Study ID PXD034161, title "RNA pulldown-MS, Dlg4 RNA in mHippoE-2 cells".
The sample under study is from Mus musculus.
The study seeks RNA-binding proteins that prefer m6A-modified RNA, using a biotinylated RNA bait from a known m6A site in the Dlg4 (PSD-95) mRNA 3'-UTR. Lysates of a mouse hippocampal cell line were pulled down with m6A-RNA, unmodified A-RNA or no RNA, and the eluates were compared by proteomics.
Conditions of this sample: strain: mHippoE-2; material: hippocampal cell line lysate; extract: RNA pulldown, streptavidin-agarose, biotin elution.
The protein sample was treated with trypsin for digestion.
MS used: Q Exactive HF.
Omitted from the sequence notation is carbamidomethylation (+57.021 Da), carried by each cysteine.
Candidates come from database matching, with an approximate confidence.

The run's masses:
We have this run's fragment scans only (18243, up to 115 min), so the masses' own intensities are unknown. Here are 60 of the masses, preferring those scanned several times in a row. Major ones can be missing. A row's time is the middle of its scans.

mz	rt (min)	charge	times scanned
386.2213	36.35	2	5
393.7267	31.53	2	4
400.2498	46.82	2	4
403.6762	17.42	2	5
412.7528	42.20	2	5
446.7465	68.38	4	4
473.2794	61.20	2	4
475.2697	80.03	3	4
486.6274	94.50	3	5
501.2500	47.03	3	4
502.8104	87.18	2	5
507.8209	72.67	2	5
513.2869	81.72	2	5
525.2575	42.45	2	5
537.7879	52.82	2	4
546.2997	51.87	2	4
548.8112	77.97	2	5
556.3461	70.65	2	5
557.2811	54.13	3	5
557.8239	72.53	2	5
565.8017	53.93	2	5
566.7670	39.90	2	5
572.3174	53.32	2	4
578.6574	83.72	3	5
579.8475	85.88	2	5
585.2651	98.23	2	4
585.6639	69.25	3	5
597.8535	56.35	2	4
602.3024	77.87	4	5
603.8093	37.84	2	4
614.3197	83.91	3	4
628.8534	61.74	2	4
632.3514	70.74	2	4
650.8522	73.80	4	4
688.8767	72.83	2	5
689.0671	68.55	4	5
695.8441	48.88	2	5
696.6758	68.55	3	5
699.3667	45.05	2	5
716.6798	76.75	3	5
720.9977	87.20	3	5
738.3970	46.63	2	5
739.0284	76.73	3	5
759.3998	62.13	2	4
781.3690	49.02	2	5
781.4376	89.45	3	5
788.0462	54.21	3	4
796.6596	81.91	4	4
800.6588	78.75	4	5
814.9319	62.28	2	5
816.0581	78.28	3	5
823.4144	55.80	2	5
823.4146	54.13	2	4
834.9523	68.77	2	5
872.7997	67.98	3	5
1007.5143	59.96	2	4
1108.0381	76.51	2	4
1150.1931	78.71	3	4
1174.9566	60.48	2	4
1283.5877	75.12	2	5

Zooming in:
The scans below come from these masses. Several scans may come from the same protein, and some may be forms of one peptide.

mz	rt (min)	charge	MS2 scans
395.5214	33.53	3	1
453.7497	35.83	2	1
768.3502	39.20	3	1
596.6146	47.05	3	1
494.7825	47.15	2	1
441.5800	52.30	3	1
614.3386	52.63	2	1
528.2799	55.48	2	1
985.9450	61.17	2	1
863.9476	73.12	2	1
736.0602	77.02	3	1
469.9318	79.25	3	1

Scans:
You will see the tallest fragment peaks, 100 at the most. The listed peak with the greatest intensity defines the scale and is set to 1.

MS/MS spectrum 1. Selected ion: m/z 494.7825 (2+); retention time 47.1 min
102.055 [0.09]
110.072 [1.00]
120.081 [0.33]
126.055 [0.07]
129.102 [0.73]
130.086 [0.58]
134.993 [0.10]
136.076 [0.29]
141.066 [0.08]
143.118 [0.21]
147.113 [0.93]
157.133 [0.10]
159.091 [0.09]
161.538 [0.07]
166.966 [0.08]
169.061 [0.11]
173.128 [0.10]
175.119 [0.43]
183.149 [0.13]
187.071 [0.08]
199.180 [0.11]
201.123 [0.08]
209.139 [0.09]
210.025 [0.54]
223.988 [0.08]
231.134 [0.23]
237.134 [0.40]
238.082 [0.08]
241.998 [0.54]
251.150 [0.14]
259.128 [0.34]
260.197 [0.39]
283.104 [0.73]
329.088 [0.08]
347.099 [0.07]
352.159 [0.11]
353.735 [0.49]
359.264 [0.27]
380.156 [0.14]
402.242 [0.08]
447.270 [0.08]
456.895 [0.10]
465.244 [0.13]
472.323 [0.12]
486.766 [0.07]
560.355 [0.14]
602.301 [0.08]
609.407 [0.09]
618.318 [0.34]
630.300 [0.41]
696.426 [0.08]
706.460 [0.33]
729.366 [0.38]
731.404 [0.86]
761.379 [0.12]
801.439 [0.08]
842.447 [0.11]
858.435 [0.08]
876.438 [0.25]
Leading candidate: [-17.0265]-QGNPIHVLK - 99%
Source protein: Angio-associated migratory cell protein (Aamp, J3QN89)
Fragment ions:
110.072	imm. H
129.102	y1-H2O
130.086	y1-NH3
141.066	a2
147.113	y1
169.061	b2
209.139	int(HV-CO)
237.134	int(HV)
251.150	int(IH)
260.197	y2
283.104	b3
352.159	a4
353.735	y6 2+
359.264	y3
380.156	b4
402.242	y7-NH3 2+
447.270	int(PIHV)
560.355	int(PIHVL)
602.301	a6
609.407	y5
630.300	b6
706.460	y6
729.366	b7
842.447	b8

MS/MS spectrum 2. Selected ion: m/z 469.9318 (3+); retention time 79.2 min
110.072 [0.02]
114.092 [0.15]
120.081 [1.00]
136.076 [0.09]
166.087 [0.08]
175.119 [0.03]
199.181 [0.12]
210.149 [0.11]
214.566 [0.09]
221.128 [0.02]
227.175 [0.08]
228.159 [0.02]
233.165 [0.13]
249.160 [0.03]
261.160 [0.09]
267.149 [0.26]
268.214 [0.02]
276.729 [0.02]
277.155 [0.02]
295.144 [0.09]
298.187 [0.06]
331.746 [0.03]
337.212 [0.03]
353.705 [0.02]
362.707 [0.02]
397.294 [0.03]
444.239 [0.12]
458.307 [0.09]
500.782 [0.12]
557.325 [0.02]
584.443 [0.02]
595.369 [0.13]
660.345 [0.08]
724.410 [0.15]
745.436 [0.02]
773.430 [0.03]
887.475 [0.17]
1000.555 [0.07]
Leading candidate: FFILYEHGLLR - 99%
Source protein: Myosin phosphatase Rho-interacting protein (Mprip, P97434)
Fragment ions:
110.072	imm. H
120.081	imm. F
136.076	imm. Y
175.119	y1
199.181	int(IL-CO)
227.175	int(IL)
233.165	int(FI-CO)
249.160	int(LY-CO)
261.160	int(FI)
267.149	a2
277.155	int(LY)
295.144	b2
298.187	y5 2+
353.705	y6-H2O 2+
362.707	y6 2+
444.239	y7 2+
458.307	y4
500.782	y8 2+
557.325	y9 2+
595.369	y5
724.410	y6
887.475	y7
1000.555	y8

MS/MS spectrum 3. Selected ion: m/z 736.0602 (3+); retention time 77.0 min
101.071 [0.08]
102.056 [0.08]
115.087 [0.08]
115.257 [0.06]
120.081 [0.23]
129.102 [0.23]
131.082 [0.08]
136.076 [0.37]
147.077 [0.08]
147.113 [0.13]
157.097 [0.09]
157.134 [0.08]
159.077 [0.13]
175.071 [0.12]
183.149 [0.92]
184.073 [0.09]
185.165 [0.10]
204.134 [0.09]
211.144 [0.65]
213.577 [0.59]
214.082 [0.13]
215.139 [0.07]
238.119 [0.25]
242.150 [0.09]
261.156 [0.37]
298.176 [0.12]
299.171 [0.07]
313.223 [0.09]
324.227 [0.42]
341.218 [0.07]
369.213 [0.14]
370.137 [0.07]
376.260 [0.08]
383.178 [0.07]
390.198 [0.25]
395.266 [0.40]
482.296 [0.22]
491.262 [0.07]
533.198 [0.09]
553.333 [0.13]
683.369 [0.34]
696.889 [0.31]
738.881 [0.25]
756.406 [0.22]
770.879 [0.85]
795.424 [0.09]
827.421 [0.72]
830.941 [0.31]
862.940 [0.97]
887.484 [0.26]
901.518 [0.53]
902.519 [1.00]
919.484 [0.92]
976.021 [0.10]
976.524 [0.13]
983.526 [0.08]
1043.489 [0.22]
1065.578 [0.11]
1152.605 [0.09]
Leading candidate: ASPLLAIGQQLAHQM[+15.9949]QLEGGK - 99%
Source protein: Ribosome biogenesis protein SLX9 homolog (Slx9, P58468)
Fragment ions:
101.071	imm. Q
102.056	imm. E
129.102	y1-H2O
131.082	y3 2+
147.113	y1
159.077	b2
204.134	y2
238.119	b3-H2O
242.150	int(AIG)
261.156	y3
298.176	int(SPL)
299.171	int(IGQ)
324.227	int(PLL)
341.218	a4
369.213	b4
390.198	y4
395.266	int(PLLA)
482.296	b5
553.333	b6
683.369	y19 3+
738.881	y14-CH4SO 2+
770.879	y14 2+
795.424	y15-CH4SO 2+
827.421	y15 2+
830.941	y16-CH4SO 2+
862.940	y16 2+
887.484	y17-CH4SO 2+
919.484	y17 2+
976.021	y18 2+
976.524	y18 2+ isotope
1043.489	y9

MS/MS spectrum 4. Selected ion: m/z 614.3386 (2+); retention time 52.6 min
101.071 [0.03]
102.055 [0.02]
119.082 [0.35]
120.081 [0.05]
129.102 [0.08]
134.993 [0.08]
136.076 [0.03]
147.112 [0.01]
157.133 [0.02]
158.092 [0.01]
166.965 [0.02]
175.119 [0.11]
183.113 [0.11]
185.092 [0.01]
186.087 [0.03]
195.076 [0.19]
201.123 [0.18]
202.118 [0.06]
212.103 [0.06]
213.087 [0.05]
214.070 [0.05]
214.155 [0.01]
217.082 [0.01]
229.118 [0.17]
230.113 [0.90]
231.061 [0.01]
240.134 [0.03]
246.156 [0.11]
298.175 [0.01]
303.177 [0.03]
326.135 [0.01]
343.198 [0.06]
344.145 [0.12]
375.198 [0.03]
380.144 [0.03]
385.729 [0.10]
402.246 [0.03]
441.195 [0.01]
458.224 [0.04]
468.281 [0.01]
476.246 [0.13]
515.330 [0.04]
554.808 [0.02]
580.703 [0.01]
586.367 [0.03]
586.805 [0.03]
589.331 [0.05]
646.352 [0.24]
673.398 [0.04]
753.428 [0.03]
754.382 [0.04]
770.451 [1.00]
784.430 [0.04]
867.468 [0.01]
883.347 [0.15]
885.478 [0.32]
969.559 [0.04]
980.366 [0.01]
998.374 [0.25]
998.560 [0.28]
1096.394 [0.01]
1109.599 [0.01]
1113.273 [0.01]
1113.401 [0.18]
Leading candidate: TQIDPSALVQR - 99%
Source protein: Ribosome biogenesis protein SLX9 homolog (Slx9, P58468)
Fragment ions:
101.071	imm. Q
158.092	y1-NH3
175.119	y1
185.092	int(PS)
201.123	int(ID-CO)
202.118	a2
212.103	b2-H2O
213.087	b2-NH3
229.118	int(ID)
230.113	b2
303.177	y2
343.198	b3
385.729	y7 2+
402.246	y3
441.195	b4-NH3
458.224	b4
468.281	int(PSALV)
515.330	y4
554.808	y10-H2O 2+
586.367	y5
673.398	y6
753.428	y7-NH3
770.451	y7
867.468	y8-H2O
885.478	y8
998.560	y9
1109.599	y10-NH3

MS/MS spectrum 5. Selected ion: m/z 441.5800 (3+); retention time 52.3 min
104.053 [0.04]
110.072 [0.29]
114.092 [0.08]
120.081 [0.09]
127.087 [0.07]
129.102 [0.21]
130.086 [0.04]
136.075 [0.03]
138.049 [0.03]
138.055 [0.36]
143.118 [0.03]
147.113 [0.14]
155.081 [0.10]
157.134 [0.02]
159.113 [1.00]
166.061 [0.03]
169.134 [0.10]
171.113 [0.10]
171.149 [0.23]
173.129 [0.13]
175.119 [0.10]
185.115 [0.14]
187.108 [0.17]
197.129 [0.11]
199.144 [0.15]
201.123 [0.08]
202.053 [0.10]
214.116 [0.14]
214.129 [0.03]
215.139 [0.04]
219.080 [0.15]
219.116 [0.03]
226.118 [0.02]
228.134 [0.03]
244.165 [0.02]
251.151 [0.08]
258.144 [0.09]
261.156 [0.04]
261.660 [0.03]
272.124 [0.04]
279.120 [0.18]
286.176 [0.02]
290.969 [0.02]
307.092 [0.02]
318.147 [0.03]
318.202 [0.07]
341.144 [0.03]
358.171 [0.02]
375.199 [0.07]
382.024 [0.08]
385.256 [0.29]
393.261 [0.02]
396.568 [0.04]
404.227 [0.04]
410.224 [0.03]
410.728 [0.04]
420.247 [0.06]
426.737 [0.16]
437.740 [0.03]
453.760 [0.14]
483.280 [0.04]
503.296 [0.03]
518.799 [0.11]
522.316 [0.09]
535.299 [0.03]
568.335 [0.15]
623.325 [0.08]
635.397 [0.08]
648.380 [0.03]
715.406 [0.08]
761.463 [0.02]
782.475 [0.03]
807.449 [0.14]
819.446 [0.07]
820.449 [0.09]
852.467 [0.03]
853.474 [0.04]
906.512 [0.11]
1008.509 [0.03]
Leading candidate: AM[+15.9949]VVVGDLHPLR - 99%
Source protein: Ribosome biogenesis protein SLX9 homolog (Slx9, P58468)
Fragment ions:
104.053	imm. M
110.072	imm. H
155.081	b2-CH4SO
175.119	y1
219.080	b2
261.660	y4 2+
272.124	int(VGD)
318.147	b3
318.202	y5 2+
385.256	y3
404.227	y7 2+
420.247	p-CH4SO 3+
453.760	y8 2+
503.296	y9 2+
522.316	y4
635.397	y5
807.449	y7
906.512	y8

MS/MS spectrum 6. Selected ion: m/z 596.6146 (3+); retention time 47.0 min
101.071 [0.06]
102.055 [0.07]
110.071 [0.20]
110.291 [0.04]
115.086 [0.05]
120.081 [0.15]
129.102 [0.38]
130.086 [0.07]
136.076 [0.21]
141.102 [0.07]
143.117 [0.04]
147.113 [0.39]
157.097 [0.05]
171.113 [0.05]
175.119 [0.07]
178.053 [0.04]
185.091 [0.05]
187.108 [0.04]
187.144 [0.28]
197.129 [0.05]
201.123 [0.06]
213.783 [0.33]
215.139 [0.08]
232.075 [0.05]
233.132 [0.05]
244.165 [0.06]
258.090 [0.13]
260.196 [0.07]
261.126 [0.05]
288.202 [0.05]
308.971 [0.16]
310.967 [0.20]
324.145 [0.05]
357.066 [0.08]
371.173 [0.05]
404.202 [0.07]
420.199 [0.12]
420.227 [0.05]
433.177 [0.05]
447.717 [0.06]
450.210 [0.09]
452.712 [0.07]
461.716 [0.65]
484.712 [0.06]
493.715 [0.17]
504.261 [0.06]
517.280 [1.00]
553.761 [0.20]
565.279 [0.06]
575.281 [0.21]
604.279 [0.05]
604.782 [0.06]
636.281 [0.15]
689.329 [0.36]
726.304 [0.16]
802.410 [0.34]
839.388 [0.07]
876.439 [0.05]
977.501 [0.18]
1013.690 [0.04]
Leading candidate: DSKHEELM[+15.9949]LGDPCLK - 99%
Source protein: Bifunctional glutamate/proline--tRNA ligase (Eprs1, Q8CGC7)
Fragment ions:
102.055	imm. E
110.071	imm. H
129.102	y1-H2O
130.086	y1-NH3
143.117	int(LG-CO)
147.113	y1
171.113	int(LG)
233.132	int(LM[+15.9949]-CO)
258.090	int(PC)
260.196	y2
261.126	int(LM[+15.9949])
371.173	int(PCL)
420.199	b7 2+
420.227	y3
433.177	int(M[+15.9949]LGD)
450.210	b4-H2O
484.712	b8-H2O 2+
493.715	b8 2+
517.280	y4
575.281	p-CH4SO 3+
636.281	b11 2+
689.329	y6
726.304	b6
802.410	y7
839.388	b7

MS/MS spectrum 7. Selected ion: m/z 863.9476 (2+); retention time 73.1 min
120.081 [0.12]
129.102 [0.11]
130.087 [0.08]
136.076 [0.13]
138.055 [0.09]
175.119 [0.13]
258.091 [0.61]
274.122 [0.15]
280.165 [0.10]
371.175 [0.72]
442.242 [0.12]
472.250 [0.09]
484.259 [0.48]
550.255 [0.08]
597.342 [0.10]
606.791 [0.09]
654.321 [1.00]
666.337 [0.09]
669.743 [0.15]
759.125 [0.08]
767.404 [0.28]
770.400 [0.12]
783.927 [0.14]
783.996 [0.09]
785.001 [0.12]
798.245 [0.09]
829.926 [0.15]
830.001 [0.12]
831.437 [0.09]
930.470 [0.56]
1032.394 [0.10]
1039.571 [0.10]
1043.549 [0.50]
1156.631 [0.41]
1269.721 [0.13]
Leading candidate: EAPCILIYIPDGHTK - 99%
Source protein: Bifunctional glutamate/proline--tRNA ligase (Eprs1, Q8CGC7)
Fragment ions:
129.102	y1-H2O
130.087	y1-NH3
136.076	imm. Y
258.091	int(PC)
274.122	int(CI)
371.175	int(PCI)
442.242	y4
484.259	int(PCIL)
597.342	int(PCILI)
654.321	y6
767.404	y7
930.470	y8
1043.549	y9
1156.631	y10
1269.721	y11

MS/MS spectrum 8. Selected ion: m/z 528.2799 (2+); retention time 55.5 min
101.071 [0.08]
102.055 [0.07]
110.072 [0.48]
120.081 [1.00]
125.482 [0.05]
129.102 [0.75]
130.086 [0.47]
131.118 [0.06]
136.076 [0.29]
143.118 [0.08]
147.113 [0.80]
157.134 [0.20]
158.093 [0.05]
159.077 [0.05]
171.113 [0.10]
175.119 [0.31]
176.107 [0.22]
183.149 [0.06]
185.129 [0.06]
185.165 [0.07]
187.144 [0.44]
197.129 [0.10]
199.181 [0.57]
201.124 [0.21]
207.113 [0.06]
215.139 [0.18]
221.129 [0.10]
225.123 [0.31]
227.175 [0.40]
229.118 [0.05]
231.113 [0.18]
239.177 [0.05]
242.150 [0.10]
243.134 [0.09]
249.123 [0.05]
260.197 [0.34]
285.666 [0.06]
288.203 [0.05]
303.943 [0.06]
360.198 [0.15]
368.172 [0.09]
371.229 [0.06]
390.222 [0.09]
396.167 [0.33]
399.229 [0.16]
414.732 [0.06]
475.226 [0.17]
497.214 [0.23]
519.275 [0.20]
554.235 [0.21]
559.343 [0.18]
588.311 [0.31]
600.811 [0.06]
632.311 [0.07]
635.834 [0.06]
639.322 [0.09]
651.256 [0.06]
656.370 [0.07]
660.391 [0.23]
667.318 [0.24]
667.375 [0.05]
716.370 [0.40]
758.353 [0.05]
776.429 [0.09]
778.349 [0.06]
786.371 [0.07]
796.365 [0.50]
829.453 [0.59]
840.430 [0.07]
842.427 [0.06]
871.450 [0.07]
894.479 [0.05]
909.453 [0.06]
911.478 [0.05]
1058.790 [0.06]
Leading candidate: [-17.0265]-QFHTGIEIK - 99%
Source protein: Protein argonaute-2 (Ago2, Q8CJG0)
Fragment ions:
101.071	imm. Q
102.055	imm. E
110.072	imm. H
120.081	imm. F
129.102	y1-H2O
130.086	y1-NH3
143.118	int(GI-CO)
147.113	y1
159.077	int(TG)
171.113	int(GI)
215.139	int(IE-CO)
225.123	int(IE-H2O)
231.113	a2
243.134	int(IE)
260.197	y2
368.172	a3
371.229	y3-H2O
390.222	y7-H2O 2+
396.167	b3
399.229	y7 2+
497.214	b4
519.275	p-H2O 2+
554.235	b5
559.343	y5
639.322	a6
660.391	y6
667.318	b6
778.349	b7-H2O
796.365	b7
909.453	b8

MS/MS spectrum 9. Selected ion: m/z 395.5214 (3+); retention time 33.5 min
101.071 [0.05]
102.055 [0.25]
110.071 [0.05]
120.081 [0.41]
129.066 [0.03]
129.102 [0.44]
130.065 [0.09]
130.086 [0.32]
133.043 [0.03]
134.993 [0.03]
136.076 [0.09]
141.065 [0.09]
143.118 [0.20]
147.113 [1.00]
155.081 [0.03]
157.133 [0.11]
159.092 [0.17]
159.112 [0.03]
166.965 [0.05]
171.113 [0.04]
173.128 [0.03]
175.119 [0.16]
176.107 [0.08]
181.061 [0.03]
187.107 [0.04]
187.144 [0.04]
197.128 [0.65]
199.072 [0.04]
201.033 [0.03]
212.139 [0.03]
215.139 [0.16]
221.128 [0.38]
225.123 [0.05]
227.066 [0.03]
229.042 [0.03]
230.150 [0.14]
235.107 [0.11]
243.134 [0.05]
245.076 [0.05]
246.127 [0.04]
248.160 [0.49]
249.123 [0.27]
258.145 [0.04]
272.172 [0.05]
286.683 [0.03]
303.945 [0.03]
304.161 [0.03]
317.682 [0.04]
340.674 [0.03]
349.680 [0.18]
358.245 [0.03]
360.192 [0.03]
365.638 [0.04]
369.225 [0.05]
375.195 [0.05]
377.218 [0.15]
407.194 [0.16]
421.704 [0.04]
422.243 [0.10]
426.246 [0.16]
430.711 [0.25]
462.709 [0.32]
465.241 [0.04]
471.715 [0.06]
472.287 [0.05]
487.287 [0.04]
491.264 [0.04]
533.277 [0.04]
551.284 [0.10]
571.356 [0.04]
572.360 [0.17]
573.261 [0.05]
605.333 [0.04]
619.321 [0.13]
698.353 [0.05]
Leading candidate: ELEDFEM[+15.9949]KK - 99%
Source protein: ATP-binding cassette sub-family F member 2 (Abcf2, Q99LE6)
Fragment ions:
102.055	a1
120.081	imm. F
129.102	y1-H2O
130.086	y1-NH3
147.113	y1
215.139	a2
225.123	b2-H2O
243.134	b2
317.682	y5-CH4SO 2+
340.674	y5-H2O 2+
349.680	y5 2+
358.245	y3-CH4SO
375.195	y6-CH4SO 2+
407.194	y6 2+
422.243	y3
462.709	y7-H2O 2+
471.715	y7 2+
487.287	y4-CH4SO
533.277	y4-H2O
551.284	y4
698.353	y5

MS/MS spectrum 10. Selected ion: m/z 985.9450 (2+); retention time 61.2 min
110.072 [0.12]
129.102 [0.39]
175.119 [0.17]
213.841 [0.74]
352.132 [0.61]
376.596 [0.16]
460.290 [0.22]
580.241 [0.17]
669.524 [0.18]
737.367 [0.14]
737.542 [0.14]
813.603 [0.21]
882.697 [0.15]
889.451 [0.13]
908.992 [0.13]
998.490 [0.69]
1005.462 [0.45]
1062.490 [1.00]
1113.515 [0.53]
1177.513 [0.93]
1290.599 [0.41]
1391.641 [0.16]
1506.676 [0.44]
Leading candidate: FGM[+15.9949]LDTIDGPGM[+15.9949]EDTALR - 99%
Source protein: Myosin phosphatase Rho-interacting protein (Mprip, P97434)
Fragment ions:
175.119	y1
352.132	b3
460.290	y4
580.241	b5
998.490	y10-CH4SO
1005.462	y9
1062.490	y10
1113.515	y11-CH4SO
1177.513	y11
1290.599	y12
1391.641	y13
1506.676	y14

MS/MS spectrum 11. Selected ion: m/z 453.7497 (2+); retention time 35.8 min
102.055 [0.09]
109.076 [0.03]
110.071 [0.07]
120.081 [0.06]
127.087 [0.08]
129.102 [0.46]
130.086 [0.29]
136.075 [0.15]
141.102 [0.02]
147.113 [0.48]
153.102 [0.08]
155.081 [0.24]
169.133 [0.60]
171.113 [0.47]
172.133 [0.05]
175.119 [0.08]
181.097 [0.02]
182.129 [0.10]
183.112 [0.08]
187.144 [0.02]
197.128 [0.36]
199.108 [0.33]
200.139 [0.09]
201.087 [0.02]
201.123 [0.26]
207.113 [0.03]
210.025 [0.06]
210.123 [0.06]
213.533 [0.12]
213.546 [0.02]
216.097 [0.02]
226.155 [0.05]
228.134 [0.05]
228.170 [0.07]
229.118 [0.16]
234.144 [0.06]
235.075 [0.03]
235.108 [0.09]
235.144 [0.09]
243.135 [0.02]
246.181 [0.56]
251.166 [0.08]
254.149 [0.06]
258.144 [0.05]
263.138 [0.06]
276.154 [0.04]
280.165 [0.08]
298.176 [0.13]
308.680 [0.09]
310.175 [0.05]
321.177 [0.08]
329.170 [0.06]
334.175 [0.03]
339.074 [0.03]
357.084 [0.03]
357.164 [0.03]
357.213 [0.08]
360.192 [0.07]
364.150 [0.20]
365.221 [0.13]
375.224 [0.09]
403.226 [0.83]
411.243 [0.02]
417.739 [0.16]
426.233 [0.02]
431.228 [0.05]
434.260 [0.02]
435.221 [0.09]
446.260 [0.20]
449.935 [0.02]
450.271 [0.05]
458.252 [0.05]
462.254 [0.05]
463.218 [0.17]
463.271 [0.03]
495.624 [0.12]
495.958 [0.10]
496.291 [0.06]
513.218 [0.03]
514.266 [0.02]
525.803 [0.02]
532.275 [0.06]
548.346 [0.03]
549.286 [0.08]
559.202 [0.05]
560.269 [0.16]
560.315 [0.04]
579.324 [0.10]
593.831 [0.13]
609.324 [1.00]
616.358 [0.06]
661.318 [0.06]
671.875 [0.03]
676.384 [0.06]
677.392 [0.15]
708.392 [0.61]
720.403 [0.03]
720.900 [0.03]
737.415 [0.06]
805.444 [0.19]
Leading candidate: TPVYAEVK - 99%
Source protein: Protein argonaute-2 (Ago2, Q8CJG0) (or a close relative)
Fragment ions:
102.055	imm. E
129.102	y1-H2O
130.086	y1-NH3
136.075	imm. Y
147.113	y1
169.133	int(PV-CO)
171.113	a2
181.097	b2-H2O
197.128	int(PV)
199.108	b2
201.087	int(AE)
201.123	int(EV-CO)
207.113	int(YA-CO)
228.170	y2-H2O
229.118	int(EV)
235.108	int(YA)
235.144	int(VY-CO)
246.181	y2
263.138	int(VY)
280.165	b3-H2O
298.176	b3
334.175	int(VYA)
357.213	y3-H2O
360.192	int(PVY)
364.150	int(YAE)
375.224	y3
403.226	y7 2+
431.228	int(PVYA)
446.260	y4
463.218	int(VYAE)
514.266	b5-H2O
532.275	b5
560.269	int(PVYAE)
609.324	y5
661.318	b6
708.392	y6
805.444	y7

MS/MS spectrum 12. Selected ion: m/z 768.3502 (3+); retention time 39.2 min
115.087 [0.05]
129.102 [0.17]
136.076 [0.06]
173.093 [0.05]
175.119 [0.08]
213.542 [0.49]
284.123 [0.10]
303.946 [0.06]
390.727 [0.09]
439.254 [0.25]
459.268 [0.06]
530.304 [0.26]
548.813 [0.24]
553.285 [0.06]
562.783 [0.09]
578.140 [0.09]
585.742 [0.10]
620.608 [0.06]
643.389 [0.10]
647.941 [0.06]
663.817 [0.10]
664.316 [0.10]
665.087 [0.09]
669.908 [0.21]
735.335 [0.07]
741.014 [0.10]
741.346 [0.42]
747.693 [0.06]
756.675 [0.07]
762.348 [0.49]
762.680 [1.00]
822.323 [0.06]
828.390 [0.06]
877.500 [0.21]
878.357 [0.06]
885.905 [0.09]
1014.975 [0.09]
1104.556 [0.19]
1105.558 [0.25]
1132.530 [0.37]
Leading candidate: QM[+15.9949]EKDETVSDCSPHIANIGR - 99%
Source protein: F-actin-capping protein subunit beta (Capzb, P47757)
Fragment ions:
175.119	y1
390.727	y7 2+
439.254	y8 2+
459.268	y4
530.304	y5
562.783	y10 2+
643.389	y6
663.817	y12 2+
664.316	y12 2+ isotope
762.348	p-H2O 3+
762.680	p-NH3 3+
822.323	b14-NH3 2+
828.390	y15 2+
877.500	y8
878.357	b7
885.905	y16 2+

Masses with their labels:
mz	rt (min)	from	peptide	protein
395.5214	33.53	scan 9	ELEDFEM[+15.9949]KK	Abcf2
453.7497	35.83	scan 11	TPVYAEVK	Ago2 (or a close relative)
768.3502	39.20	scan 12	QM[+15.9949]EKDETVSDCSPHIANIGR	Capzb
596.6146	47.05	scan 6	DSKHEELM[+15.9949]LGDPCLK	Eprs1
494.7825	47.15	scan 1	[-17.0265]-QGNPIHVLK	Aamp
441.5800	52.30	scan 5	AM[+15.9949]VVVGDLHPLR	Slx9
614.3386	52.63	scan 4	TQIDPSALVQR	Slx9
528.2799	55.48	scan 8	[-17.0265]-QFHTGIEIK	Ago2
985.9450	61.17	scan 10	FGM[+15.9949]LDTIDGPGM[+15.9949]EDTALR	Mprip
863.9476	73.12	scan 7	EAPCILIYIPDGHTK	Eprs1
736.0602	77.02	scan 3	ASPLLAIGQQLAHQM[+15.9949]QLEGGK	Slx9
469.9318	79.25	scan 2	FFILYEHGLLR	Mprip

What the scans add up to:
- Scans 2 and 10: 2 peptides of Myosin phosphatase Rho-interacting protein (Mprip, P97434). These scans cover residues 73-83 and 594-611 of its 1024 residues.
- Scans 3, 4 and 5: 3 peptides of Ribosome biogenesis protein SLX9 homolog (Slx9, P58468). These scans cover residues 59-69, 125-136 and 197-217 of its 219 residues.
- Scans 6 and 7: 2 peptides of Bifunctional glutamate/proline--tRNA ligase (Eprs1, Q8CGC7). These scans cover residues 648-662 and 694-708 of its 1512 residues.
- Scans 8 and 11: 2 peptides of Protein argonaute-2 (Ago2, Q8CJG0). These scans cover residues 442-450 and 527-534 of its 860 residues. 1 of the peptides could also come from a close relative.